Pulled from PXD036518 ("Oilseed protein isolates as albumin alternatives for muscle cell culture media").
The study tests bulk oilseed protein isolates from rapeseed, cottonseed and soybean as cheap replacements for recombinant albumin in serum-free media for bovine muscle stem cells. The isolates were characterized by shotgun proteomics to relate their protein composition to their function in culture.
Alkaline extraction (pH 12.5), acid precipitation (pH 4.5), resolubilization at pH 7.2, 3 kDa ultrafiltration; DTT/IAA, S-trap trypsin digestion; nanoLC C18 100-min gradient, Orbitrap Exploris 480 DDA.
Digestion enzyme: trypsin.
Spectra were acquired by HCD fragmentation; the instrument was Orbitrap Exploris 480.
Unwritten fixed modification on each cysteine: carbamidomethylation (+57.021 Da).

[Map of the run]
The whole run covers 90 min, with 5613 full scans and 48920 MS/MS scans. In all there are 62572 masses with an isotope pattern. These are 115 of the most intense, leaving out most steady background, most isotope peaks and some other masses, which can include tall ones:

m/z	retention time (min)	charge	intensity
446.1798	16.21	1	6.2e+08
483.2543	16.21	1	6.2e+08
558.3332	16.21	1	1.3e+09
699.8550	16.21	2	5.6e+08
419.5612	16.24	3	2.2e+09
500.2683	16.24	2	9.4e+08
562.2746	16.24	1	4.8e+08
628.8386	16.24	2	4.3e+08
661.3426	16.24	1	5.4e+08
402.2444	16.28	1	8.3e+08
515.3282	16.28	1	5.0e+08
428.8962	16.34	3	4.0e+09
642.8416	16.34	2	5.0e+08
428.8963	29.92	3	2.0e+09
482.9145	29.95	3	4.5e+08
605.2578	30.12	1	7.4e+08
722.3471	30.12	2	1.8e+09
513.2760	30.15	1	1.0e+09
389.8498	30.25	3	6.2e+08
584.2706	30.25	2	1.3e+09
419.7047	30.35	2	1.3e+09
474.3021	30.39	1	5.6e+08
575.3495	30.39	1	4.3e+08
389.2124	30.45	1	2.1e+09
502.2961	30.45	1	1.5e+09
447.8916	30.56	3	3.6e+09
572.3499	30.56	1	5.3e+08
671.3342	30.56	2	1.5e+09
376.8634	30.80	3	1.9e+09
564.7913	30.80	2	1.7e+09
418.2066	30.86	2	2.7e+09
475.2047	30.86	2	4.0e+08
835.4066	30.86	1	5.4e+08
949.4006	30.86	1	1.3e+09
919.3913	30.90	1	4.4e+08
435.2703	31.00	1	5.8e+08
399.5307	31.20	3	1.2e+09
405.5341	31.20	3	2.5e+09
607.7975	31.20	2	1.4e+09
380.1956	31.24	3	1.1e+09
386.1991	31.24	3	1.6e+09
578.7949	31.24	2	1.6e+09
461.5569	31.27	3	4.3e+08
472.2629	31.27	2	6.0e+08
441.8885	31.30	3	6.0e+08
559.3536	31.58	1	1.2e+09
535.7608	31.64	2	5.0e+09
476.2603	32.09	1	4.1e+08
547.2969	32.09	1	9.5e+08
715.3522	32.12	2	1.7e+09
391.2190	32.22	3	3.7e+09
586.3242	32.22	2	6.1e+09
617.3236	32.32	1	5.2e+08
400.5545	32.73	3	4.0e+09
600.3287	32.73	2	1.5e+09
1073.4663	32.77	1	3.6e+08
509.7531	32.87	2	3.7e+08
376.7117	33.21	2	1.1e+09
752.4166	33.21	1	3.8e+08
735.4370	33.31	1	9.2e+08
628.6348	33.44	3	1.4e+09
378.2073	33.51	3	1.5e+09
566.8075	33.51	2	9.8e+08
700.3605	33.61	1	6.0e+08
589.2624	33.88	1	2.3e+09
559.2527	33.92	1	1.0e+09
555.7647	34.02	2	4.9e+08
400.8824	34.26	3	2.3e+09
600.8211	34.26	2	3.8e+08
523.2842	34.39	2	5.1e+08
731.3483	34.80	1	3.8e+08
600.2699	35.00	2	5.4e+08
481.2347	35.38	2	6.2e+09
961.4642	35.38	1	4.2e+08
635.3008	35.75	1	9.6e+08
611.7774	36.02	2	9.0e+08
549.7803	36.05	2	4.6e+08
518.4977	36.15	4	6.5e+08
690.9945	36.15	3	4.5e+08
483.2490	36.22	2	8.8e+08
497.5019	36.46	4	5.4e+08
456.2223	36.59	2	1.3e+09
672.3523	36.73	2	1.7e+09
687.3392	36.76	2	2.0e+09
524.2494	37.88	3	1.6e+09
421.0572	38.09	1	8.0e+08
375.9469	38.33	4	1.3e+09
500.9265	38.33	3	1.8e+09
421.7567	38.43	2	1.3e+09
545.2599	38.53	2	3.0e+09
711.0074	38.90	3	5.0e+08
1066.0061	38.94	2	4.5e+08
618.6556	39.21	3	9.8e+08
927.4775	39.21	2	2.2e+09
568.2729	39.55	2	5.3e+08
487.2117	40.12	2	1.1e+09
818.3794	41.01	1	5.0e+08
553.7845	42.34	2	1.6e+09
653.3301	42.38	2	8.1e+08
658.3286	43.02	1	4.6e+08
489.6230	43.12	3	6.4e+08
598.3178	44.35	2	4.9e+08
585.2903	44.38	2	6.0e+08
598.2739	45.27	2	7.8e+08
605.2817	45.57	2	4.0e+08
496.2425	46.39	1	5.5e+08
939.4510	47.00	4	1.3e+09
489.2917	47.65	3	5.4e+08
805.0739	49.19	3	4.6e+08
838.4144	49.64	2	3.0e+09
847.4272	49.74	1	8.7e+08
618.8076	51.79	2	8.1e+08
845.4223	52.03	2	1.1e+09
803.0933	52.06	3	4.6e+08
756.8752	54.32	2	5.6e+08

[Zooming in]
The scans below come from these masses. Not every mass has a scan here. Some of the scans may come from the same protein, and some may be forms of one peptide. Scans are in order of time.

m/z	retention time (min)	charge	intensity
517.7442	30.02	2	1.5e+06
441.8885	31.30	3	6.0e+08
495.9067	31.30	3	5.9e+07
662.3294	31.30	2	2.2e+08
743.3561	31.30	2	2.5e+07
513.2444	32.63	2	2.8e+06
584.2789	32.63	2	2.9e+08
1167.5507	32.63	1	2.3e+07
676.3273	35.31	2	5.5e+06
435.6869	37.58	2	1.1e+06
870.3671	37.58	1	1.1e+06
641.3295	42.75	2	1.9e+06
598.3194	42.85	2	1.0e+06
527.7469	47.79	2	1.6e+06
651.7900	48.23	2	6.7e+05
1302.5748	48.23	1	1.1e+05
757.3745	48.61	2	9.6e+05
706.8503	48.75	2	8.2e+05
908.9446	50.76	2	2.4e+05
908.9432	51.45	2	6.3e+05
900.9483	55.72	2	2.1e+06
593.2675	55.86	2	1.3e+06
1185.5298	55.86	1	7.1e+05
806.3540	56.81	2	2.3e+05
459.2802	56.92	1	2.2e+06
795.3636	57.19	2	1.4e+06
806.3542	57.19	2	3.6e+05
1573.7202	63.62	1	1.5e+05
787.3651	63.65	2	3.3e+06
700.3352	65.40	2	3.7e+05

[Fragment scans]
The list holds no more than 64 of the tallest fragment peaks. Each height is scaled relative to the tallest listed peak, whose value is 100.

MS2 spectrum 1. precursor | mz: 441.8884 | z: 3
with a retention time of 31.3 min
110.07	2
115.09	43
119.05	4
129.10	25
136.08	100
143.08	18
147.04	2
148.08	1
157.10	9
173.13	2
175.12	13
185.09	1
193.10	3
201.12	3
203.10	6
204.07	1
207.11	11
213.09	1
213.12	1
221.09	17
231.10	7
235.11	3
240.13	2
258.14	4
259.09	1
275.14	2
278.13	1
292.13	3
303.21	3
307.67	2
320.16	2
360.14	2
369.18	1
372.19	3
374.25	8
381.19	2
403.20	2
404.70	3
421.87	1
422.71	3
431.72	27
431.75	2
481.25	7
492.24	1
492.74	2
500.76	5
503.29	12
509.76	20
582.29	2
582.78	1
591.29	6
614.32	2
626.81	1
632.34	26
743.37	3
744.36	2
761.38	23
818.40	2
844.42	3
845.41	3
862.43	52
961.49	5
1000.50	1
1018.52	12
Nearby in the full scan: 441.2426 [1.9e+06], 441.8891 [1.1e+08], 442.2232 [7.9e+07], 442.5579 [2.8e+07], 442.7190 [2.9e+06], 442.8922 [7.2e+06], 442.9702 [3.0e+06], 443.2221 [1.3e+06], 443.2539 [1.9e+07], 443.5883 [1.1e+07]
Explained peaks: 175.12 = y1 +R | 303.21 = y2 +K | 374.25 = y3 +A | 503.29 = y4 +E | 632.34 = y5 +E | 761.38 = y6 +E | 381.19 = y6++ | 862.43 = y7 +T | 431.72 = y7++ | 961.49 = y8 +V | 481.25 = y8++ | 1018.52 = y9 +G | 509.76 = y9++ | 591.29 = y10++ +Y | 626.81 = y11++ +A | 143.08 = b2 +AA | 614.32 = y5-H2O | 307.67 = y5-H2O++ | 743.37 = y6-H2O | 372.19 = y6-H2O++ | 844.42 = y7-H2O | 422.71 = y7-H2O++ | 1000.50 = y9-H2O | 500.76 = y9-H2O++ | 582.29 = y10-H2O++ | 582.78 = y10-NH3++ | 115.09 = a2 | 129.10 = GV-CO internal | 157.10 = GV internal | 173.13 = VT-CO internal | 193.10 = YG-CO internal | 201.12 = VT internal | 203.10 = TE-CO internal | 207.11 = AY-CO internal | 213.09 = TE-H2O internal | 221.09 = YG internal | 231.10 = TE internal | 235.11 = AY internal | 240.13 = GVT-H2O internal | 258.14 = GVT internal | 259.09 = EE internal | 292.13 = AYG internal | 320.16 = YGV internal | 360.14 = TEE internal | 136.08 = imm(Y)
Candidate sequences:
1) AAYGVTEEEAKR (very strong)
Source protein: 11S globulin (BnaC08g43570D, A0A078FAN5)

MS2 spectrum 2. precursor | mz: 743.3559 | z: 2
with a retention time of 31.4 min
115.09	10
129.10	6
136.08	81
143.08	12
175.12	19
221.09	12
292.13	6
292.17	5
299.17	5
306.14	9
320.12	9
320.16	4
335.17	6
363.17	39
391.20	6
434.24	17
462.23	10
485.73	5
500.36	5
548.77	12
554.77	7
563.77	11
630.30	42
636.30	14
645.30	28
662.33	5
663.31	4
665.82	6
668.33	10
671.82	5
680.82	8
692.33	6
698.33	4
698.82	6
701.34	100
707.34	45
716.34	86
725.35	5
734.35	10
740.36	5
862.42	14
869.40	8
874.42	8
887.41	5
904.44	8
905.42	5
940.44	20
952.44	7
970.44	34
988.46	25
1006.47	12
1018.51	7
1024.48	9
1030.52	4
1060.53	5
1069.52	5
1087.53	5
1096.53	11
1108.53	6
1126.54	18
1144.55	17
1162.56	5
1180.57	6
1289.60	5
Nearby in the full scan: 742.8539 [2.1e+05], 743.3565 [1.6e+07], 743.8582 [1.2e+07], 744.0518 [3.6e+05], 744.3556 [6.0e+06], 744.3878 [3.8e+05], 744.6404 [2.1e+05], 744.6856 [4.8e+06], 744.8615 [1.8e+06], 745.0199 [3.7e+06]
Compared with scan 1, this peptide measures about 162.05 Da heavier. The peaks in common include that scan's b2 and y1. Moved by the same mass: that scan's y7 to 1024.48, y9 to 1180.57.
Explained peaks: 175.12 = y1 +R | 1024.48 = y7 | 1180.57 = y9 +GV | 143.08 = b2 +AA | 306.14 = b3 +Y | 363.17 = b4 +G | 462.23 = b5 +V | 692.33 = b7 +TE | 905.42 = y6-H2O | 1006.47 = y7-H2O | 1162.56 = y9-H2O | 663.31 = y10-H2O++ | 115.09 = a2 | 335.17 = a4 | 434.24 = a5 | 734.35 = p-H2O++ | 292.13 = AYG internal | 320.16 = YGV internal | 391.20 = AYGV internal | 136.08 = imm(Y)
Candidate sequences:
1) AAYGVTEEEAK[Hex]R (strong)
Source protein: 11S globulin (BnaC08g43570D, A0A078FAN5)

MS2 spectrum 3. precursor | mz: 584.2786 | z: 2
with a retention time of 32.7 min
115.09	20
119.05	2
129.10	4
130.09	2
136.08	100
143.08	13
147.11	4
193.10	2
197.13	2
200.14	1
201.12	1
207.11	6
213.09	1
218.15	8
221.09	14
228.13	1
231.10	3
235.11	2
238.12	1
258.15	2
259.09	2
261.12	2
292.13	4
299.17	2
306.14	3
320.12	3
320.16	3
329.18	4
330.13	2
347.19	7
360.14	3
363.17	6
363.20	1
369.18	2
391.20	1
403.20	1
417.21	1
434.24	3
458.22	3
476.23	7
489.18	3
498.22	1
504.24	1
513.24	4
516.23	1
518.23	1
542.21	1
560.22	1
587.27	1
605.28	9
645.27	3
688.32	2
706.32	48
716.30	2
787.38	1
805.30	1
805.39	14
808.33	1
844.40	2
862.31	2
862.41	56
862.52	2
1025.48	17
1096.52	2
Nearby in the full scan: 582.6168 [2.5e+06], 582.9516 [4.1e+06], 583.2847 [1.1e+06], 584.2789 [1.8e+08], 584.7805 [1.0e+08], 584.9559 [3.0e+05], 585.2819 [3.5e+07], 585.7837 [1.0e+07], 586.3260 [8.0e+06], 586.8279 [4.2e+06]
Against scan 1, the neutral mass is about 156.10 Da lighter. Shared peaks include that scan's b2. Moved by the same mass: scan 1's y2 to 147.11 (y1 here), y3 to 218.15 (y2 here), y4 to 347.19 (y3 here), y5 to 476.23 (y4 here), y6 to 605.28 (y5 here).
Explained peaks: 147.11 = y1 +K | 218.15 = y2 +A | 347.19 = y3 +E | 476.23 = y4 +E | 605.28 = y5 +E | 706.32 = y6 +T | 805.39 = y7 +V | 403.20 = y7++ | 862.41 = y8 +G | 1025.48 = y9 +Y | 513.24 = y9++ | 1096.52 = y10 +A | 143.08 = b2 +AA | 306.14 = b3 +Y | 363.17 = b4 +G | 129.10 = y1-H2O | 130.09 = y1-NH3 | 200.14 = y2-H2O | 201.12 = y2-NH3 | 329.18 = y3-H2O | 458.22 = y4-H2O | 587.27 = y5-H2O | 688.32 = y6-H2O | 787.38 = y7-H2O | 844.40 = y8-H2O | 504.24 = y9-H2O++ | 115.09 = a2 | 193.10 = YG-CO internal | 207.11 = AY-CO internal | 213.09 = TE-H2O internal | 221.09 = YG internal | 231.10 = TE internal | 235.11 = AY internal | 258.15 = GVT internal | 259.09 = EE internal | 292.13 = AYG internal | 320.16 = YGV internal | 330.13 = EEA internal | 360.14 = TEE internal | 391.20 = AYGV internal | 489.18 = TEEE internal | 136.08 = imm(Y)
Candidate sequences:
1) AAYGVTEEEAK (very strong)
Source protein: 11S globulin (BnaC08g43570D, A0A078FAN5)

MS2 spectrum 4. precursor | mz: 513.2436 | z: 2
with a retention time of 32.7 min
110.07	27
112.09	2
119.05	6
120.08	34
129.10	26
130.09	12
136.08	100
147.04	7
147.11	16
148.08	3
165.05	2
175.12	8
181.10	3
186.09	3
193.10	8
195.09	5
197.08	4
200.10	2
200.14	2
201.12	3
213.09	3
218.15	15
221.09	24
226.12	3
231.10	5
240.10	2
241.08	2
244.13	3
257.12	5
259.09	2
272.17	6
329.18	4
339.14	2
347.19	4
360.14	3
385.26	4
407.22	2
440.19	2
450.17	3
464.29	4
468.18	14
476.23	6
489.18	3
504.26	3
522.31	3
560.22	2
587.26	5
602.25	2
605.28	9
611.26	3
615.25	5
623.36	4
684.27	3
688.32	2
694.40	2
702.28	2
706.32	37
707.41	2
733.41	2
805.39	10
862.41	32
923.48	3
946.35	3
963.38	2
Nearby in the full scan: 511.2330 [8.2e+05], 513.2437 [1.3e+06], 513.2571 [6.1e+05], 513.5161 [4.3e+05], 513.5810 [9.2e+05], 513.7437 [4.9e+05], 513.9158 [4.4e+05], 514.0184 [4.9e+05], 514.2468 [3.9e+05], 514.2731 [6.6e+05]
Against scan 3, the neutral mass is about 142.07 Da lighter. The two peak together, so the shorter may have broken off the longer in the ion source. The peaks in common include scan 3's y1, y2, y3, y4, y5, y6, y7 and y8. Moved by the same mass: scan 3's b4 to 221.09 (b2 here).
Explained peaks: 147.11 = y1 +K | 218.15 = y2 +A | 347.19 = y3 +E | 476.23 = y4 +E | 605.28 = y5 +E | 706.32 = y6 +T | 805.39 = y7 +V | 862.41 = y8 +G | 221.09 = b2 +YG | 129.10 = y1-H2O | 130.09 = y1-NH3 | 200.14 = y2-H2O | 201.12 = y2-NH3 | 329.18 = y3-H2O | 587.26 = y5-H2O | 688.32 = y6-H2O | 193.10 = a2 | 213.09 = TE-H2O internal | 231.10 = TE internal | 241.08 = EE-H2O internal | 259.09 = EE internal | 360.14 = TEE internal | 489.18 = TEEE internal | 136.08 = imm(Y)
Candidate sequences:
1) YGVTEEEAK (very strong)
Source protein: 11S globulin (BnaC08g43570D, A0A078FAN5)

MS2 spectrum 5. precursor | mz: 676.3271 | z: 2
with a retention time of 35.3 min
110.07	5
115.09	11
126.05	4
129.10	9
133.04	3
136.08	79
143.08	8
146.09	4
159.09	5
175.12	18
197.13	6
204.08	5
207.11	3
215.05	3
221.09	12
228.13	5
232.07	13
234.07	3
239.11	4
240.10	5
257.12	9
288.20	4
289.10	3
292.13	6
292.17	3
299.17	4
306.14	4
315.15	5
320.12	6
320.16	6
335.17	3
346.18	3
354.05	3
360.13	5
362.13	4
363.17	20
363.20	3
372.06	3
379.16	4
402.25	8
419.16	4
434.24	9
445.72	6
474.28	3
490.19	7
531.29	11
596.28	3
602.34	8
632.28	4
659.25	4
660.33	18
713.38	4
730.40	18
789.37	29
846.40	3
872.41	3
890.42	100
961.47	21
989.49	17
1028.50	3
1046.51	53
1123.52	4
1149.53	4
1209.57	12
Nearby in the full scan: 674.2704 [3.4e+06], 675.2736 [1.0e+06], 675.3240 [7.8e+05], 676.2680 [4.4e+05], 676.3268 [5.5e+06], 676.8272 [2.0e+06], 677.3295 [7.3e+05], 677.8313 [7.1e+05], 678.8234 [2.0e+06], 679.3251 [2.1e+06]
Compared with scan 1, the neutral mass is about 28.00 Da heavier. Shared peaks include scan 1's b2 and y1. Moved by the same mass: that scan's y3 to 402.25, y4 to 531.29, y5 to 660.33, y6 to 789.37, y7 to 890.42.
Explained peaks: 175.12 = y1 +R | 402.25 = y3 +AK[Formyl] | 531.29 = y4 +E | 660.33 = y5 +E | 789.37 = y6 +E | 890.42 = y7 +T | 445.72 = y7++ | 989.49 = y8 +V | 1046.51 = y9 +G | 1209.57 = y10 +Y | 143.08 = b2 +AA | 306.14 = b3 +Y | 363.17 = b4 +G | 872.41 = y7-H2O | 1028.50 = y9-H2O | 596.28 = y10-H2O++ | 115.09 = a2 | 335.17 = a4 | 221.09 = YG internal | 228.13 = AK[Formyl] internal | 292.13 = AYG internal | 320.16 = YGV internal | 136.08 = imm(Y)
Candidate sequences:
1) AAYGVTEEEAK[Formyl]R (strong)
Source protein: 11S globulin (BnaC08g43570D, A0A078FAN5)

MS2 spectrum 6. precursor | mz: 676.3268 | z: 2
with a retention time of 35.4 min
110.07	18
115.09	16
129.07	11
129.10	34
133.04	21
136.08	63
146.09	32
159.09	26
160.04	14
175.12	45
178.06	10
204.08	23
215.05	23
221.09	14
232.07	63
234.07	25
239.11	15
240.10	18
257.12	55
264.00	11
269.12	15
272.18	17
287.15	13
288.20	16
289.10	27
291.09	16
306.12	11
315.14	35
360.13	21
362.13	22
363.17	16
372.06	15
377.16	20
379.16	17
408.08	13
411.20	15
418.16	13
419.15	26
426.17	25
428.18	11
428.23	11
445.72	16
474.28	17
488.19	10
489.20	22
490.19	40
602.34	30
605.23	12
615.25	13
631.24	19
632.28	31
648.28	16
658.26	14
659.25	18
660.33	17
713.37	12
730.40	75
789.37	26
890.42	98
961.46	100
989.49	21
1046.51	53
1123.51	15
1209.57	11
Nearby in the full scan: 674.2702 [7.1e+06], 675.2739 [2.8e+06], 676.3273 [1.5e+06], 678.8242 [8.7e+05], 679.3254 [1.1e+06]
Same precursor as scan 5 and at about the same time. Recurring here: scan 5's y1, y5, y6, y7, y7++, y8, y9 and y10.
Explained peaks: 175.12 = y1 +R | 660.33 = y5 | 789.37 = y6 +E | 890.42 = y7 +T | 445.72 = y7++ | 989.49 = y8 +V | 1046.51 = y9 +G | 1209.57 = y10 +Y | 363.17 = b4 | 115.09 = a2 | 136.08 = imm(Y)
Candidate sequences:
1) AAYGVTEEEAK[Formyl]R (strong)
Source protein: 11S globulin (BnaC08g43570D, A0A078FAN5)

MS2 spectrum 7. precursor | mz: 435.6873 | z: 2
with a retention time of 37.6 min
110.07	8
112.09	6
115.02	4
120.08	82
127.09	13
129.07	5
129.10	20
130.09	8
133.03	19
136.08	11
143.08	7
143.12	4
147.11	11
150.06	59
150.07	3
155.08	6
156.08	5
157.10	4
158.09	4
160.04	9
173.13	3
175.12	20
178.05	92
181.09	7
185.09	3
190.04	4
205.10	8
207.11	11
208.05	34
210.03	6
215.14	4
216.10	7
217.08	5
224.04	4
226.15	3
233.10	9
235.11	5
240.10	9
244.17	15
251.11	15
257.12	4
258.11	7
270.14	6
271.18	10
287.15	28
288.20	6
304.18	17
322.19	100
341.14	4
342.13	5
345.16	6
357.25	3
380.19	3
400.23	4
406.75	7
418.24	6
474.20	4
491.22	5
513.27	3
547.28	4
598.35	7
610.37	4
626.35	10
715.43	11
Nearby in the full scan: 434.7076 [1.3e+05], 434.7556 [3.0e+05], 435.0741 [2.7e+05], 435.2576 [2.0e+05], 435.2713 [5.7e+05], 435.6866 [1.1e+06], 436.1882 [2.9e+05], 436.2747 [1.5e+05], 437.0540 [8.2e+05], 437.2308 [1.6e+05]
Explained peaks: 150.06 = y1 +M | 251.11 = y2 +T | 235.11 = b2 +FS | 491.22 = b4 +QQ | 233.10 = y2-H2O | 345.16 = b3-H2O | 474.20 = b4-NH3 | 207.11 = a2 | 120.08 = imm(F)
Candidate sequences:
1) FSQQETM (strong)
Source protein: 11S globulin (BnaC08g43570D, A0A078FAN5)

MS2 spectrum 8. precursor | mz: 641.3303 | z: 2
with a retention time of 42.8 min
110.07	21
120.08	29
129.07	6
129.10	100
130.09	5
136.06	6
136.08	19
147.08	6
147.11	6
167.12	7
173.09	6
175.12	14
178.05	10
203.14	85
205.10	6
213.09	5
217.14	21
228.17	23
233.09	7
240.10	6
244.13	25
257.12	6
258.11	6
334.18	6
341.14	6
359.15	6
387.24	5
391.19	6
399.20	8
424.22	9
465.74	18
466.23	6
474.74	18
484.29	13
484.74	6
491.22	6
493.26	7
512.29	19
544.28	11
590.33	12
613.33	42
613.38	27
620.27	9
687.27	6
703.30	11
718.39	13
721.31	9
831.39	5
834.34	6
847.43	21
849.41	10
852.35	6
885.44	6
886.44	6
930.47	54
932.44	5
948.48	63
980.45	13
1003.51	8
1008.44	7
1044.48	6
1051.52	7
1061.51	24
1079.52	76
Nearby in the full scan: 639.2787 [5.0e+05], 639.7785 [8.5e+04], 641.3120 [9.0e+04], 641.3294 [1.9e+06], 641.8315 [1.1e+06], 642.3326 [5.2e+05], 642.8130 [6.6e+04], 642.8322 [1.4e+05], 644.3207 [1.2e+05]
Explained peaks: 203.14 = y2 +LA | 334.18 = y3 +M | 228.17 = b2 +VK | 590.33 = b5 +FSQ | 718.39 = b6 +Q | 847.43 = b7 +E | 424.22 = b7++ | 948.48 = b8 +T | 474.74 = b8++ | 1079.52 = b9 +M | 930.47 = b8-H2O | 465.74 = b8-H2O++ | 466.23 = b8-NH3++ | 1061.51 = b9-H2O | 1051.52 = a9 | 205.10 = TM-CO internal | 233.09 = TM internal | 240.10 = QE-H2O internal | 257.12 = QQ internal | 258.11 = QE internal | 341.14 = QET-H2O internal | 359.15 = QET internal | 491.22 = FSQQ internal | 120.08 = imm(F)
Candidate sequences:
1) VKFSQQETMLA (very strong)
Source protein: 11S globulin (BnaC08g43570D, A0A078FAN5)

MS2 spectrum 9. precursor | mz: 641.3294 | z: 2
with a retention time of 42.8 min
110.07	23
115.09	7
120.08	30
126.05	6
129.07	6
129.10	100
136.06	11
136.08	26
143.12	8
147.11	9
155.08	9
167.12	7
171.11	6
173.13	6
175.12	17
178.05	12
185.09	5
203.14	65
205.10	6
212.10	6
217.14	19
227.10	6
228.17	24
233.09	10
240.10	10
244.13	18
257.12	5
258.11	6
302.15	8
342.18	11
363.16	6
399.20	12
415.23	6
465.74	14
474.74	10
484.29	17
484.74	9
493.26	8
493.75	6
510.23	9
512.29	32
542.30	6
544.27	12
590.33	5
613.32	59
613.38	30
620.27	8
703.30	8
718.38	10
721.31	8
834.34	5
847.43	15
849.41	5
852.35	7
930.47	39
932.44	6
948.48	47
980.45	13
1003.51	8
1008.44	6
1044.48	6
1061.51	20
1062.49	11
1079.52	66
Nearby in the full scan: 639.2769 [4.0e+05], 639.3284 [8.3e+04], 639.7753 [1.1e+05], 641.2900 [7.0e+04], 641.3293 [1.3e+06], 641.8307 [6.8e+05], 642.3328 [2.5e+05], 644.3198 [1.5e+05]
Same precursor as scan 8 and at about the same time. Recurring here: scan 8's b2, b5, b6, b7, b8, b8++, b9 and y2.
Explained peaks: 203.14 = y2 +LA | 228.17 = b2 +VK | 590.33 = b5 +FSQ | 718.38 = b6 +Q | 847.43 = b7 +E | 948.48 = b8 +T | 474.74 = b8++ | 1079.52 = b9 +M | 930.47 = b8-H2O | 465.74 = b8-H2O++ | 1061.51 = b9-H2O | 1062.49 = b9-NH3 | 363.16 = FSQ internal | 120.08 = imm(F)
Candidate sequences:
1) VKFSQQETMLA (very strong)
Source protein: 11S globulin (BnaC08g43570D, A0A078FAN5)

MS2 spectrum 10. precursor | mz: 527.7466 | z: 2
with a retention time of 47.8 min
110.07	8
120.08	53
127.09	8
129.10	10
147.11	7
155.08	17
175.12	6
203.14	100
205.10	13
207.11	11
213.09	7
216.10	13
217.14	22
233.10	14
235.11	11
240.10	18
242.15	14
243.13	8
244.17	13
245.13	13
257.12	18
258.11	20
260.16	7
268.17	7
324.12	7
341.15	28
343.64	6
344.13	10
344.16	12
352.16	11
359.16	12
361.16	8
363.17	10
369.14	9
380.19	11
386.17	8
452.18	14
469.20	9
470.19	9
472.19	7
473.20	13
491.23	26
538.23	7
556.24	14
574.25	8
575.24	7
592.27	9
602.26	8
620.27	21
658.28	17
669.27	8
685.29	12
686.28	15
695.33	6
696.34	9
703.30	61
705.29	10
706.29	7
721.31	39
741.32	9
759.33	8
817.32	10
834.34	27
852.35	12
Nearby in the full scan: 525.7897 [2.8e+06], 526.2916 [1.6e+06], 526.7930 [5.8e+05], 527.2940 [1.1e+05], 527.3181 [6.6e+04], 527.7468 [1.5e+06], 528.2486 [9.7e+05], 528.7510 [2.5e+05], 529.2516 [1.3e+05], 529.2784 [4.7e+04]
Against scan 9, this peptide measures about 227.17 Da lighter. Shared peaks include that scan's y2. Moved by the same mass: that scan's b5 to 363.17 (b3 here), b6 to 491.23 (b4 here), b7 to 620.27 (b5 here), b8 to 721.31 (b6 here), b9 to 852.35 (b7 here).
Explained peaks: 203.14 = y2 +LA | 235.11 = b2 +FS | 363.17 = b3 +Q | 491.23 = b4 +Q | 620.27 = b5 +E | 721.31 = b6 +T | 852.35 = b7 +M | 602.26 = b5-H2O | 703.30 = b6-H2O | 834.34 = b7-H2O | 207.11 = a2 | 592.27 = a5 | 341.15 = QET-H2O internal | 344.16 = SQQ internal | 359.16 = QET internal | 386.17 = QQE internal | 120.08 = imm(F)
Candidate sequences:
1) FSQQETMLA (very strong)
Source protein: 11S globulin (BnaC08g43570D, A0A078FAN5)

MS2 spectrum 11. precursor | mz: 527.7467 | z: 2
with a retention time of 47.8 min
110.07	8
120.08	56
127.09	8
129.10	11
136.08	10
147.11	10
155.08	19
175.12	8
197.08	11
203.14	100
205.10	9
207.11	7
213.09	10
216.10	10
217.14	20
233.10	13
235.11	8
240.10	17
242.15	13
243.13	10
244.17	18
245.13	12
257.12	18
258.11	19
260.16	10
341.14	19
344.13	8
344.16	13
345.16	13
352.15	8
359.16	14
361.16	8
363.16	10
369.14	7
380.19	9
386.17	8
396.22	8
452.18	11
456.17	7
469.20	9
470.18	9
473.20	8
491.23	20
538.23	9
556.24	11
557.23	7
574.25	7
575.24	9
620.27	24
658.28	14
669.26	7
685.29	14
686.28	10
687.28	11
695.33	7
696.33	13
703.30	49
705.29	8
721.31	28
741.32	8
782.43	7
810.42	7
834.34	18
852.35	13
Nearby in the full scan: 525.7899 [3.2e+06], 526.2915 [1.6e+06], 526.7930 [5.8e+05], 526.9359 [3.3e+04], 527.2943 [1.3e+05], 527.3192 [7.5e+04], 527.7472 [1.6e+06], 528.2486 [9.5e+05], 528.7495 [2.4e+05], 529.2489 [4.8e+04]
Same precursor as scan 10 and at about the same time. Recurring here: scan 10's b2, b3, b4, b5, b6, b7 and y2.
Explained peaks: 203.14 = y2 +LA | 235.11 = b2 +FS | 363.16 = b3 +Q | 491.23 = b4 +Q | 620.27 = b5 +E | 721.31 = b6 +T | 852.35 = b7 +M | 345.16 = b3-H2O | 703.30 = b6-H2O | 834.34 = b7-H2O | 207.11 = a2 | 341.14 = QET-H2O internal | 344.16 = SQQ internal | 359.16 = QET internal | 386.17 = QQE internal | 120.08 = imm(F)
Candidate sequences:
1) FSQQETMLA (very strong)
Source protein: 11S globulin (BnaC08g43570D, A0A078FAN5)

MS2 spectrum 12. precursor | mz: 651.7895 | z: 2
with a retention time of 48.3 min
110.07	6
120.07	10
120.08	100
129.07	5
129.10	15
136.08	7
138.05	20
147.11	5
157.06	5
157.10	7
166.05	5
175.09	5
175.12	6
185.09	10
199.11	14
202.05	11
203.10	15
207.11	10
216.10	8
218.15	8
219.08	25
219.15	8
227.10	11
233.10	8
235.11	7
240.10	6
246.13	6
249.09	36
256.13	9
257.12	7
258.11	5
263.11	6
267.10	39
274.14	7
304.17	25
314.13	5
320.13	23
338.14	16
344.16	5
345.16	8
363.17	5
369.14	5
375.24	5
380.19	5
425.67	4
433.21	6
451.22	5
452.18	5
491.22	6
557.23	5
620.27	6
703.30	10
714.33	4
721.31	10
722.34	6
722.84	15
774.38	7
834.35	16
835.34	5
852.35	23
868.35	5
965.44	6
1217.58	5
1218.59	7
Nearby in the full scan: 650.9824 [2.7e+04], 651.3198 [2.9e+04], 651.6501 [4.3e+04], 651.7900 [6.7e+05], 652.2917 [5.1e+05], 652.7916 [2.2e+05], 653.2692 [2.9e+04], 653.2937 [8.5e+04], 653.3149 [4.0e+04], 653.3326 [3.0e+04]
Compared with scan 11, the neutral mass is about 248.09 Da heavier. Shared peaks include that scan's b2, b3, b4, b5, b6 and b7. Shifted by that mass: that scan's y2 to 451.22 (y4 here).
Explained peaks: 120.07 = y1 +T | 267.10 = y2 +M[Oxidation] | 338.14 = y3 +A | 451.22 = y4 +L | 235.11 = b2 +FS | 363.17 = b3 +Q | 491.22 = b4 +Q | 620.27 = b5 +E | 721.31 = b6 +T | 852.35 = b7 +M | 965.44 = b8 +L | 203.10 = y2-CH4SO | 249.09 = y2-H2O | 274.14 = y3-CH4SO | 320.13 = y3-H2O | 433.21 = y4-H2O | 345.16 = b3-H2O | 703.30 = b6-H2O | 834.35 = b7-H2O | 835.34 = b7-NH3 | 207.11 = a2 | 216.10 = SQ internal | 219.08 = AM[Oxidation] internal | 233.10 = TM internal | 240.10 = QE-H2O internal | 257.12 = QQ internal | 258.11 = QE internal | 344.16 = SQQ internal | 120.08 = imm(F)
Candidate sequences:
1) FSQQETMLAM[Oxidation]T (very strong)
Source protein: 11S globulin (BnaC08g43570D, A0A078FAN5)

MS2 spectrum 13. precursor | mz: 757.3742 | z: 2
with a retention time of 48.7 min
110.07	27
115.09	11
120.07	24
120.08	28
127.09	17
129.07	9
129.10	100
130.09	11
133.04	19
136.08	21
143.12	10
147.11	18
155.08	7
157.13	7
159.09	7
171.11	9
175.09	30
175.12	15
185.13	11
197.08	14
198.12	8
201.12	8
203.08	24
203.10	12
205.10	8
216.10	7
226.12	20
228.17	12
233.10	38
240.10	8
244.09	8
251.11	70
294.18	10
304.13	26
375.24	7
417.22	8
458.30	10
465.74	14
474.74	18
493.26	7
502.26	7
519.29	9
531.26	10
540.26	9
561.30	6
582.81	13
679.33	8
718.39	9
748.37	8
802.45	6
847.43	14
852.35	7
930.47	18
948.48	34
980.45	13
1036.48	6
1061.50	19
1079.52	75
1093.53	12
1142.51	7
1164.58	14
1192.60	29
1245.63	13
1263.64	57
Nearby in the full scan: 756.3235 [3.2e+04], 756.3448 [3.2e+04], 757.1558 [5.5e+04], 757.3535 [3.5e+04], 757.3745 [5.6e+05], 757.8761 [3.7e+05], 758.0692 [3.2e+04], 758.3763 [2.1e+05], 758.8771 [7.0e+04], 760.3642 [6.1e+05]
Relative to scan 8, the neutral mass is about 232.09 Da heavier. Recurring here: scan 8's b2, b6, b7, b8, b8++ and b9. Shifted by that mass, divided by the ion's charge: that scan's b7++ to 540.26 (b9++ here).
Explained peaks: 120.07 = y1 +T | 251.11 = y2 +M | 228.17 = b2 +VK | 375.24 = b3 +F | 718.39 = b6 +SQQ | 847.43 = b7 +E | 948.48 = b8 +T | 474.74 = b8++ | 1079.52 = b9 +M | 540.26 = b9++ | 1192.60 = b10 +L | 1263.64 = b11 +A | 233.10 = y2-H2O | 304.13 = y3-H2O | 417.22 = y4-H2O | 930.47 = b8-H2O | 465.74 = b8-H2O++ | 1061.50 = b9-H2O | 531.26 = b9-H2O++ | 1245.63 = b11-H2O | 748.37 = p-H2O++ | 157.13 = LA-CO internal | 175.09 = AM-CO internal | 185.13 = LA internal | 203.08 = AM internal | 216.10 = SQ internal | 120.08 = imm(F)
Candidate sequences:
1) VKFSQQETMLAMT (very strong)
Source protein: 11S globulin (BnaC08g43570D, A0A078FAN5)

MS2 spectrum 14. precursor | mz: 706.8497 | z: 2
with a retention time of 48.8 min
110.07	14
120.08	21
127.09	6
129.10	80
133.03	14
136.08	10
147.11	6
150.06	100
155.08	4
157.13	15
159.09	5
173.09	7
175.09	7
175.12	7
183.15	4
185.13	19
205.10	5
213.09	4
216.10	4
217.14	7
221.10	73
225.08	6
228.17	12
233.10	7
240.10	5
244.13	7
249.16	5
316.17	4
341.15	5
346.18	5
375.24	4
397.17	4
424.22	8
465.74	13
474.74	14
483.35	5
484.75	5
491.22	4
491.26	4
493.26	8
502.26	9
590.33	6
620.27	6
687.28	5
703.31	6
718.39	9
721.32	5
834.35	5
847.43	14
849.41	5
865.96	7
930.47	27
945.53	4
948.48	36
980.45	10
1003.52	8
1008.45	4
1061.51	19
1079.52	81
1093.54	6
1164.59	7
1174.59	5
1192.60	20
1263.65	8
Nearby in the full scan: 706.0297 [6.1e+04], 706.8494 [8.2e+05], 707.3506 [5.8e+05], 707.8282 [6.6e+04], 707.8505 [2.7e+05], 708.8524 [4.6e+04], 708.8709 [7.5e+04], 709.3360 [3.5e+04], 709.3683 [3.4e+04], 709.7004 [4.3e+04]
Against scan 13, the neutral mass is about 101.05 Da lighter. The peaks in common include scan 13's b3, b6, b7, b8, b8++, b9, b10 and b11. Shifted by that mass: that scan's y2 to 150.06 (y1 here).
Explained peaks: 150.06 = y1 +M | 221.10 = y2 +A | 228.17 = b2 +VK | 375.24 = b3 +F | 590.33 = b5 +SQ | 718.39 = b6 +Q | 847.43 = b7 +E | 424.22 = b7++ | 948.48 = b8 +T | 474.74 = b8++ | 1079.52 = b9 +M | 1192.60 = b10 +L | 1263.65 = b11 +A | 316.17 = y3-H2O | 930.47 = b8-H2O | 465.74 = b8-H2O++ | 1061.51 = b9-H2O | 1174.59 = b10-H2O | 157.13 = LA-CO internal | 185.13 = LA internal | 205.10 = TM-CO internal | 216.10 = SQ internal | 233.10 = TM internal | 346.18 = TML internal | 491.22 = FSQQ internal | 491.26 = KFSQ internal | 120.08 = imm(F)
Candidate sequences:
1) VKFSQQETMLAM (very strong)
Source protein: 11S globulin (BnaC08g43570D, A0A078FAN5)

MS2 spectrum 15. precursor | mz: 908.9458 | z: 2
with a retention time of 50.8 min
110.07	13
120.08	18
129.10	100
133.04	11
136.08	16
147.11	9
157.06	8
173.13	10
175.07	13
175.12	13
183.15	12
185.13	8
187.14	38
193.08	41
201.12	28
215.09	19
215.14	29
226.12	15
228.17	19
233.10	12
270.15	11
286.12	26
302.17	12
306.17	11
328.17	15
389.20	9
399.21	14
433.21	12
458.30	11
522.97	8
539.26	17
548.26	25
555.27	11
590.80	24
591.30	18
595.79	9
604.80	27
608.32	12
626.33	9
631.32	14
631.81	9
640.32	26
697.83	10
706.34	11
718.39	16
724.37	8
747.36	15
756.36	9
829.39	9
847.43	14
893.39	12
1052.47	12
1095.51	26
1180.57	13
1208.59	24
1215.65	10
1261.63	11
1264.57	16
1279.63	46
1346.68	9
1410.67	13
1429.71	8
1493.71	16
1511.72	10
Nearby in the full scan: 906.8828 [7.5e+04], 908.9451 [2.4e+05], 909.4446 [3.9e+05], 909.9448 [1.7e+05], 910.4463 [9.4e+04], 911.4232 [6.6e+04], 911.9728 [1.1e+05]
Compared with scan 13, the neutral mass is about 303.14 Da heavier. The peaks in common include that scan's b2, b6 and b7.
Explained peaks: 193.08 = y2 +SS | 306.17 = y3 +L | 228.17 = b2 +VK | 718.39 = b6 | 847.43 = b7 +E | 1095.51 = b9 +TM[Oxidation] | 548.26 = b9++ | 1208.59 = b10 +L | 604.80 = b10++ | 1279.63 = b11 +A | 640.32 = b11++ | 1410.67 = b12 +M | 1511.72 = b13 +T | 756.36 = b13++ | 175.07 = y2-H2O | 389.20 = y4-H2O | 539.26 = b9-H2O++ | 595.79 = b10-H2O++ | 1261.63 = b11-H2O | 631.32 = b11-H2O++ | 631.81 = b11-NH3++ | 1346.68 = b12-CH4SO | 1493.71 = b13-H2O | 747.36 = b13-H2O++ | 173.13 = LS-CO internal | 185.13 = LA internal | 187.14 = TL-CO internal | 201.12 = LS internal | 215.09 = MT-H2O internal | 215.14 = TL internal | 233.10 = MT internal | 302.17 = TLS internal | 433.21 = TM[Oxidation]LA internal | 120.08 = imm(F)
Candidate sequences:
1) VKFSQQETM[Oxidation]LAMTLSS (very strong)
Source protein: 11S globulin (BnaC08g43570D, A0A078FAN5)

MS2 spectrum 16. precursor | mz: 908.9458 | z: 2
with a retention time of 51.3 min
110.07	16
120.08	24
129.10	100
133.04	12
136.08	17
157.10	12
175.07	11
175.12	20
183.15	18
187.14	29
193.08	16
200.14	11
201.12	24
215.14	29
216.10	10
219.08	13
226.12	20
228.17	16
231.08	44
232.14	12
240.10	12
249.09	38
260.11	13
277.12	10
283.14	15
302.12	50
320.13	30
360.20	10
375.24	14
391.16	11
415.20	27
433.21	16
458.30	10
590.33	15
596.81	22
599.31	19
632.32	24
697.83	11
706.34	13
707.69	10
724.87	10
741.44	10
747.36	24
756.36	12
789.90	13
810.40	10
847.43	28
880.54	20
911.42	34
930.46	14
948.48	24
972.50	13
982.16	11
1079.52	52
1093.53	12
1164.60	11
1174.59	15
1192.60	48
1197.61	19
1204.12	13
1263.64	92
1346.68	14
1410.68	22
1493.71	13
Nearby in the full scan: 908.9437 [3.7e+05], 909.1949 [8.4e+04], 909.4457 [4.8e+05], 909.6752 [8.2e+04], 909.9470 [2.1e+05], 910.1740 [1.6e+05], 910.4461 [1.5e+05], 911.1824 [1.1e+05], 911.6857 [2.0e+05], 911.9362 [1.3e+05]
The same precursor as scan 15. A modification may sit on another residue here, which would move the fragments between the two sites. Recurring here: that scan's b2, b7, b12, b13++ and y2.
Explained peaks: 193.08 = y2 +SS | 228.17 = b2 +VK | 375.24 = b3 +F | 590.33 = b5 +SQ | 847.43 = b7 +QE | 948.48 = b8 +T | 1079.52 = b9 +M | 1192.60 = b10 +L | 596.81 = b10++ | 1263.64 = b11 +A | 632.32 = b11++ | 1410.68 = b12 +M[Oxidation] | 756.36 = b13++ +T | 175.07 = y2-H2O | 930.46 = b8-H2O | 1174.59 = b10-H2O | 1346.68 = b12-CH4SO | 1493.71 = b13-H2O | 747.36 = b13-H2O++ | 1164.60 = a10 | 302.12 = AM[Oxidation]T-H2O internal | 320.13 = AM[Oxidation]T internal | 433.21 = LAM[Oxidation]T internal | 120.08 = imm(F)
Candidate sequences:
1) VKFSQQETMLAM[Oxidation]TLSS (very strong)
Source protein: 11S globulin (BnaC08g43570D, A0A078FAN5)

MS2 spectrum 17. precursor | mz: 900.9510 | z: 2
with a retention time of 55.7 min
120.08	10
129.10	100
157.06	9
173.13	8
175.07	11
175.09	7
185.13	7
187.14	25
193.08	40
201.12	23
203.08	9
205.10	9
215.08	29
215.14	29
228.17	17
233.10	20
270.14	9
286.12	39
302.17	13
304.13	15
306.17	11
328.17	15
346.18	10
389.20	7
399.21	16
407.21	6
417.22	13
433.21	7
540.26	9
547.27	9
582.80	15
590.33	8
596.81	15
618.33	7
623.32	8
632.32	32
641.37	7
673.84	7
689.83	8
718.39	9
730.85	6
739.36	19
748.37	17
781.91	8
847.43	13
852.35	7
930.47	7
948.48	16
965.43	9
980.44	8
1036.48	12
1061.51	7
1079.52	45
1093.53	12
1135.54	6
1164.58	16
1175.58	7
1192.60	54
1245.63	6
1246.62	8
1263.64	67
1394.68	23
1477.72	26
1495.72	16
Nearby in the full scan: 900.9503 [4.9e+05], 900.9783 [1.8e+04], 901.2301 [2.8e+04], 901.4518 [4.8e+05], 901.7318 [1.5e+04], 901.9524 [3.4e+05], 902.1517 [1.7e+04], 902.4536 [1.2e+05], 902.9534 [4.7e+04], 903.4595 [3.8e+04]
Compared with scan 15, the neutral mass is about 15.99 Da lighter. The peaks in common include scan 15's b2, b6, b7, y2 and y3. Moved by the same mass, divided by the ion's charge: scan 15's b9 to 1079.52, b9++ to 540.26, b10 to 1192.60, b10++ to 596.81, b11 to 1263.64.
Explained peaks: 193.08 = y2 +SS | 306.17 = y3 +L | 407.21 = y4 +T | 228.17 = b2 +VK | 590.33 = b5 +FSQ | 718.39 = b6 +Q | 847.43 = b7 +E | 948.48 = b8 +T | 1079.52 = b9 +M | 540.26 = b9++ | 1192.60 = b10 +L | 596.81 = b10++ | 1263.64 = b11 +A | 632.32 = b11++ | 1394.68 = b12 +M | 1495.72 = b13 +T | 748.37 = b13++ | 175.07 = y2-H2O | 389.20 = y4-H2O | 930.47 = b8-H2O | 1061.51 = b9-H2O | 1175.58 = b10-NH3 | 1245.63 = b11-H2O | 1246.62 = b11-NH3 | 623.32 = b11-H2O++ | 1477.72 = b13-H2O | 739.36 = b13-H2O++ | 173.13 = LS-CO internal | 175.09 = AM-CO internal | 185.13 = LA internal | 187.14 = TL-CO internal | 201.12 = LS internal | 203.08 = AM internal | 205.10 = TM-CO internal | 215.08 = TM-H2O internal | 215.14 = TL internal | 233.10 = TM internal | 286.12 = AMT-H2O internal | 302.17 = TLS internal | 304.13 = AMT internal | 328.17 = TML-H2O internal | 346.18 = TML internal | 417.22 = TMLA internal | 433.21 = MTLS internal | 120.08 = imm(F)
Candidate sequences:
1) VKFSQQETMLAMTLSS (very strong)
Source protein: 11S globulin (BnaC08g43570D, A0A078FAN5)

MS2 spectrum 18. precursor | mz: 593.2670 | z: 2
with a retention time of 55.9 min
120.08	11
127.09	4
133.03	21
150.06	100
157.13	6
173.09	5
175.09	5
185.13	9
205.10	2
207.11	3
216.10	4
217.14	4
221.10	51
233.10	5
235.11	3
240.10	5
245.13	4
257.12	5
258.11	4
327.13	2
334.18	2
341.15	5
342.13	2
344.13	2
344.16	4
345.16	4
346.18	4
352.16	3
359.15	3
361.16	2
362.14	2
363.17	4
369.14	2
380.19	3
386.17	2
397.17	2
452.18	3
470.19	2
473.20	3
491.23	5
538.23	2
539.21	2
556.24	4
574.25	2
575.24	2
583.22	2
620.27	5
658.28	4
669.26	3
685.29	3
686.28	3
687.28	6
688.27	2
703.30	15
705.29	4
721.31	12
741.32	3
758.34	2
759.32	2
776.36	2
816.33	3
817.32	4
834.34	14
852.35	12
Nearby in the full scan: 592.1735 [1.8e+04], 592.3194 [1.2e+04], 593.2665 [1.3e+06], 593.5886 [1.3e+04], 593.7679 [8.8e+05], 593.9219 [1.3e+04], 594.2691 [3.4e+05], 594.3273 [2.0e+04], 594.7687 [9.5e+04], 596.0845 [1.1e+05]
Relative to scan 11, this peptide measures about 131.04 Da heavier. The peaks in common include that scan's b2, b3, b4, b5, b6 and b7. Shifted by that mass: that scan's y2 to 334.18 (y3 here).
Explained peaks: 150.06 = y1 +M | 221.10 = y2 +A | 334.18 = y3 +L | 235.11 = b2 +FS | 363.17 = b3 +Q | 491.23 = b4 +Q | 620.27 = b5 +E | 721.31 = b6 +T | 852.35 = b7 +M | 345.16 = b3-H2O | 703.30 = b6-H2O | 834.34 = b7-H2O | 207.11 = a2 | 157.13 = LA-CO internal | 185.13 = LA internal | 205.10 = TM-CO internal | 216.10 = SQ internal | 217.14 = ML-CO internal | 233.10 = TM internal | 240.10 = QE-H2O internal | 245.13 = ML internal | 257.12 = QQ internal | 258.11 = QE internal | 341.15 = QET-H2O internal | 344.13 = ETM-H2O internal | 344.16 = SQQ internal | 346.18 = TML internal | 359.15 = QET internal | 362.14 = ETM internal | 386.17 = QQE internal | 120.08 = imm(F)
Candidate sequences:
1) FSQQETMLAM (very strong)
Source protein: 11S globulin (BnaC08g43570D, A0A078FAN5)

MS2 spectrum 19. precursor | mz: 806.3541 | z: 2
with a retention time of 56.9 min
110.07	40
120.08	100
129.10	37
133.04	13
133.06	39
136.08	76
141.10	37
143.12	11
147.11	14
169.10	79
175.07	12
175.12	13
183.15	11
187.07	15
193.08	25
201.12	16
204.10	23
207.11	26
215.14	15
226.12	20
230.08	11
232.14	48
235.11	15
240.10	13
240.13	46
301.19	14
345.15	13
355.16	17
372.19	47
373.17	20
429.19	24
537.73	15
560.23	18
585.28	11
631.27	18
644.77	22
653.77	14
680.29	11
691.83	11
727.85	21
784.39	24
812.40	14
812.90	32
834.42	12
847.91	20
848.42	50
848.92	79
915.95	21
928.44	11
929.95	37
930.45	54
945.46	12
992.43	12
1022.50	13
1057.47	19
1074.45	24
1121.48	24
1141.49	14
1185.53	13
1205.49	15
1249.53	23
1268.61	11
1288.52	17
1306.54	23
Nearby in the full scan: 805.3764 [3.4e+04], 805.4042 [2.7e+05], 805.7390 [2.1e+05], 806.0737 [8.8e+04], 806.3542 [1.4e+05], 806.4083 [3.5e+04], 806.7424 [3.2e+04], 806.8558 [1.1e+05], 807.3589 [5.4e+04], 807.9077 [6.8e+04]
Explained peaks: none made
Candidate sequences: unknown

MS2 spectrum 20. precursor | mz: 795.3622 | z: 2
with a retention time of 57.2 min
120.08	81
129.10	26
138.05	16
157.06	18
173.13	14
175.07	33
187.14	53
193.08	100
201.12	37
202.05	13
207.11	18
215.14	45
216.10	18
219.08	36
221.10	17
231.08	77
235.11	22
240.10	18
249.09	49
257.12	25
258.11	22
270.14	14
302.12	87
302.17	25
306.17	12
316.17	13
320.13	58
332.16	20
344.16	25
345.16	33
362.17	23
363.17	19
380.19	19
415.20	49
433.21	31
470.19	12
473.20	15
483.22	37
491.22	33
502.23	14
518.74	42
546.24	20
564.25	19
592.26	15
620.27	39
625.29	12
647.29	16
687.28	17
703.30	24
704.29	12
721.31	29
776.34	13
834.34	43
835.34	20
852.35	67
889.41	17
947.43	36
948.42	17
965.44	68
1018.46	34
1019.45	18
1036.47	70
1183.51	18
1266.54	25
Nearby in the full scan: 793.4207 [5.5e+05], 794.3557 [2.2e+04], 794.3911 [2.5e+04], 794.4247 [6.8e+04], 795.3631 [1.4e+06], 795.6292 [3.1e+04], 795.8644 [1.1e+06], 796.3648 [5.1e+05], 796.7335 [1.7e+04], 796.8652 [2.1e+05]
Relative to scan 15, the neutral mass is about 227.17 Da lighter. The peaks in common include scan 15's y2 and y3. Shifted by that mass: that scan's b6 to 491.22 (b4 here), b7 to 620.27 (b5 here), b12 to 1183.51 (b10 here).
Explained peaks: 193.08 = y2 +SS | 306.17 = y3 +L | 625.29 = y6 +AM[Oxidation]T | 235.11 = b2 +FS | 363.17 = b3 +Q | 491.22 = b4 +Q | 620.27 = b5 +E | 721.31 = b6 +T | 852.35 = b7 +M | 965.44 = b8 +L | 1036.47 = b9 +A | 1183.51 = b10 +M[Oxidation] | 175.07 = y2-H2O | 345.16 = b3-H2O | 703.30 = b6-H2O | 704.29 = b6-NH3 | 834.34 = b7-H2O | 835.34 = b7-NH3 | 947.43 = b8-H2O | 948.42 = b8-NH3 | 1018.46 = b9-H2O | 1019.45 = b9-NH3 | 1266.54 = b11-H2O | 207.11 = a2 | 173.13 = LS-CO internal | 187.14 = TL-CO internal | 201.12 = LS internal | 215.14 = TL internal | 216.10 = SQ internal | 219.08 = AM[Oxidation] internal | 221.10 = M[Oxidation]T-CO internal | 231.08 = M[Oxidation]T-H2O internal | 240.10 = QE-H2O internal | 249.09 = M[Oxidation]T internal | 257.12 = QQ internal | 258.11 = QE internal | 302.12 = AM[Oxidation]T-H2O internal | 302.17 = TLS internal | 316.17 = MLA internal | 320.13 = AM[Oxidation]T internal | 332.16 = LAM[Oxidation] internal | 344.16 = SQQ internal | 362.17 = M[Oxidation]TL internal | 433.21 = LAM[Oxidation]T internal | 120.08 = imm(F)
Candidate sequences:
1) FSQQETMLAM[Oxidation]TLSS (very strong)
Source protein: 11S globulin (BnaC08g43570D, A0A078FAN5)

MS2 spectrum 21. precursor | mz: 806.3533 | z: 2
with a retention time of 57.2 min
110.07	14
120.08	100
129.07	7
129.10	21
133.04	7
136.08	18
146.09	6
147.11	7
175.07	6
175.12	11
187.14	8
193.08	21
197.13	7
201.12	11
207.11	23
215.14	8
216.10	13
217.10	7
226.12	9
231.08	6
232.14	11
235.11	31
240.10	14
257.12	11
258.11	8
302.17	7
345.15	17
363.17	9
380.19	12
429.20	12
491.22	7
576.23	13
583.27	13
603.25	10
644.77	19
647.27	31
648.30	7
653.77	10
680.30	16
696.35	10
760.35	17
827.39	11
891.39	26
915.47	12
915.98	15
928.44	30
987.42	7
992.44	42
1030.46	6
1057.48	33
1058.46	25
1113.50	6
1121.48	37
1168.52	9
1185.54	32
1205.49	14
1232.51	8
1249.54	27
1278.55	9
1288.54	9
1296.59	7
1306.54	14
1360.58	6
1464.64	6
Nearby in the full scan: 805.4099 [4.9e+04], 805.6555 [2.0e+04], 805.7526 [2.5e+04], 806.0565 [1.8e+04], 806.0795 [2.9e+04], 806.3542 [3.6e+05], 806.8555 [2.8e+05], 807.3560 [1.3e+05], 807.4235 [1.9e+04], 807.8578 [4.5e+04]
Explained peaks: none made
Candidate sequences: no peptide assigned

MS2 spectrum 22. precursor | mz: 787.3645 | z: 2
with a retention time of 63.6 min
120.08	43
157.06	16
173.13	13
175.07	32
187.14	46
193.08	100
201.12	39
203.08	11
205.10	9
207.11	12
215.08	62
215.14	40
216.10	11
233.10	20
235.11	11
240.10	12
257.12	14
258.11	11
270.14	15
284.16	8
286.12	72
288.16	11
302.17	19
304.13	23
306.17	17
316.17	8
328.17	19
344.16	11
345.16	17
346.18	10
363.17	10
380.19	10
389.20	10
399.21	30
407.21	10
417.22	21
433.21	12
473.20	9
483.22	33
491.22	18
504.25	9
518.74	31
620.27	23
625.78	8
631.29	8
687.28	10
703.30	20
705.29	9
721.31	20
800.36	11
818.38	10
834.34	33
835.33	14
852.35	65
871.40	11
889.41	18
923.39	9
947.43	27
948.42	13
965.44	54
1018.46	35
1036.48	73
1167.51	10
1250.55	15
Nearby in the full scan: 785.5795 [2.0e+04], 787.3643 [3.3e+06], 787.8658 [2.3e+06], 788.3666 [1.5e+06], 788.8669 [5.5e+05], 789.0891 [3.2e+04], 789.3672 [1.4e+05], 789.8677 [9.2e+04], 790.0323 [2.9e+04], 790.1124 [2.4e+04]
Relative to scan 20, the neutral mass is about 16.00 Da lighter. Shared peaks include scan 20's b4, b5, b6, b7, b8, b9, y2 and y3. Shifted by that mass: that scan's b10 to 1167.51.
Explained peaks: 193.08 = y2 +SS | 306.17 = y3 +L | 407.21 = y4 +T | 235.11 = b2 +FS | 363.17 = b3 +Q | 491.22 = b4 +Q | 620.27 = b5 +E | 721.31 = b6 +T | 852.35 = b7 +M | 965.44 = b8 +L | 1036.48 = b9 +A | 1167.51 = b10 +M | 175.07 = y2-H2O | 288.16 = y3-H2O | 389.20 = y4-H2O | 345.16 = b3-H2O | 703.30 = b6-H2O | 834.34 = b7-H2O | 835.33 = b7-NH3 | 947.43 = b8-H2O | 948.42 = b8-NH3 | 1018.46 = b9-H2O | 1250.55 = b11-H2O | 207.11 = a2 | 173.13 = LS-CO internal | 187.14 = TL-CO internal | 201.12 = LS internal | 203.08 = AM internal | 205.10 = TM-CO internal | 215.08 = TM-H2O internal | 215.14 = TL internal | 216.10 = SQ internal | 233.10 = TM internal | 240.10 = QE-H2O internal | 257.12 = QQ internal | 258.11 = QE internal | 284.16 = TLS-H2O internal | 286.12 = AMT-H2O internal | 302.17 = TLS internal | 304.13 = AMT internal | 316.17 = MLA internal | 328.17 = TML-H2O internal | 344.16 = SQQ internal | 346.18 = TML internal | 417.22 = TMLA internal | 433.21 = MTLS internal | 120.08 = imm(F)
Candidate sequences:
1) FSQQETMLAMTLSS (very strong)
Source protein: 11S globulin (BnaC08g43570D, A0A078FAN5)

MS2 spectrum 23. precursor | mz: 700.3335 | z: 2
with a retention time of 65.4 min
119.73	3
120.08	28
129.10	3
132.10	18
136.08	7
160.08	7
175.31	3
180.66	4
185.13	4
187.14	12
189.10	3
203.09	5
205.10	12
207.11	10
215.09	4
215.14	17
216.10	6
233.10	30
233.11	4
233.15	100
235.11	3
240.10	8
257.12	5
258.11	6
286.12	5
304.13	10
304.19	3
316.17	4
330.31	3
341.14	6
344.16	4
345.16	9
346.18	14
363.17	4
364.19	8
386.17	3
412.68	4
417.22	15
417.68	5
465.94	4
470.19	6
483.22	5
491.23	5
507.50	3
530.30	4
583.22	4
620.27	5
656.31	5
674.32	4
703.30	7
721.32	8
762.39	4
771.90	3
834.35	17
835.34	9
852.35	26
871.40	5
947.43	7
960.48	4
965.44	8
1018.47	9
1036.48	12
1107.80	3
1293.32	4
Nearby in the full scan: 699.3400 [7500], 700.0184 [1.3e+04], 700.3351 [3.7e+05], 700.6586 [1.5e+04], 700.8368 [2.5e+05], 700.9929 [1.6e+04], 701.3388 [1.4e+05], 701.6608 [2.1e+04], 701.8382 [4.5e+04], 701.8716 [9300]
Relative to scan 22, the neutral mass is about 174.06 Da lighter. The peaks in common include scan 22's b2, b3, b4, b5, b6, b7, b8 and b9. Moved by the same mass: that scan's y3 to 132.10 (y1 here), y4 to 233.15 (y2 here).
Explained peaks: 132.10 = y1 +L | 233.15 = y2 +T | 364.19 = y3 +M | 235.11 = b2 +FS | 363.17 = b3 +Q | 491.23 = b4 +Q | 620.27 = b5 +E | 721.32 = b6 +T | 852.35 = b7 +M | 965.44 = b8 +L | 1036.48 = b9 +A | 215.14 = y2-H2O | 346.18 = y3-H2O | 417.22 = y4-H2O | 530.30 = y5-H2O | 762.39 = y7-H2O | 345.16 = b3-H2O | 703.30 = b6-H2O | 834.35 = b7-H2O | 835.34 = b7-NH3 | 947.43 = b8-H2O | 1018.47 = b9-H2O | 207.11 = a2 | 185.13 = LA internal | 203.09 = AM internal | 205.10 = TM-CO internal | 215.09 = TM-H2O internal | 216.10 = SQ internal | 233.10 = TM internal | 240.10 = QE-H2O internal | 257.12 = QQ internal | 258.11 = QE internal | 286.12 = AMT-H2O internal | 304.13 = AMT internal | 316.17 = MLA internal | 344.16 = SQQ internal | 386.17 = QQE internal | 120.08 = imm(F)
Candidate sequences:
1) FSQQETMLAMTL (very strong)
Source protein: 11S globulin (BnaC08g43570D, A0A078FAN5)

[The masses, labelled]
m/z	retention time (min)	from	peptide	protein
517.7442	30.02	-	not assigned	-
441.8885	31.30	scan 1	AAYGVTEEEAKR	11S globulin (A0A078FAN5)
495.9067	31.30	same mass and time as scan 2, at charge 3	AAYGVTEEEAK[Hex]R	11S globulin (A0A078FAN5)
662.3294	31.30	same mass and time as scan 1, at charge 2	AAYGVTEEEAKR	11S globulin (A0A078FAN5)
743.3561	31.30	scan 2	AAYGVTEEEAK[Hex]R	11S globulin (A0A078FAN5)
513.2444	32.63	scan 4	YGVTEEEAK	11S globulin (A0A078FAN5)
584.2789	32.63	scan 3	AAYGVTEEEAK	11S globulin (A0A078FAN5)
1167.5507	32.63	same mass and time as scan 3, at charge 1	AAYGVTEEEAK	11S globulin (A0A078FAN5)
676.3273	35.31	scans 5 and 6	AAYGVTEEEAK[Formyl]R	11S globulin (A0A078FAN5)
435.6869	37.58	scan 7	FSQQETM	11S globulin (A0A078FAN5)
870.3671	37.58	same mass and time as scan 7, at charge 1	FSQQETM	11S globulin (A0A078FAN5)
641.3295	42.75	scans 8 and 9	VKFSQQETMLA	11S globulin (A0A078FAN5)
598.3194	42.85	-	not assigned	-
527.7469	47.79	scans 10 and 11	FSQQETMLA	11S globulin (A0A078FAN5)
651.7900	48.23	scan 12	FSQQETMLAM[Oxidation]T	11S globulin (A0A078FAN5)
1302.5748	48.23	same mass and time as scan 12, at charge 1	FSQQETMLAM[Oxidation]T	11S globulin (A0A078FAN5)
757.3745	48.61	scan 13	VKFSQQETMLAMT	11S globulin (A0A078FAN5)
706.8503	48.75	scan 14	VKFSQQETMLAM	11S globulin (A0A078FAN5)
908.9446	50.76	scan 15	VKFSQQETM[Oxidation]LAMTLSS	11S globulin (A0A078FAN5)
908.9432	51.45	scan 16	VKFSQQETMLAM[Oxidation]TLSS	11S globulin (A0A078FAN5)
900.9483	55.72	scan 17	VKFSQQETMLAMTLSS	11S globulin (A0A078FAN5)
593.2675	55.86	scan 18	FSQQETMLAM	11S globulin (A0A078FAN5)
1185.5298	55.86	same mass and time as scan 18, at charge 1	FSQQETMLAM	11S globulin (A0A078FAN5)
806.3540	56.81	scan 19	not assigned	-
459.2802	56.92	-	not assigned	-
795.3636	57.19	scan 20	FSQQETMLAM[Oxidation]TLSS	11S globulin (A0A078FAN5)
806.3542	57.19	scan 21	not assigned	-
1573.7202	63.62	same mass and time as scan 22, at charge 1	FSQQETMLAMTLSS	11S globulin (A0A078FAN5)
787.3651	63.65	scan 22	FSQQETMLAMTLSS	11S globulin (A0A078FAN5)
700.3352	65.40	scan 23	FSQQETMLAMTL	11S globulin (A0A078FAN5)

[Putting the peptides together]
- Scans 1, 2, 3, 4, 5, 6, 7, 8, 9, 10, 11, 12, 13, 14, 15, 16, 17, 18, 20, 22 and 23: 13 peptides of 11S globulin (BnaC08g43570D, A0A078FAN5). These scans cover residues 419-446 of its 446 residues.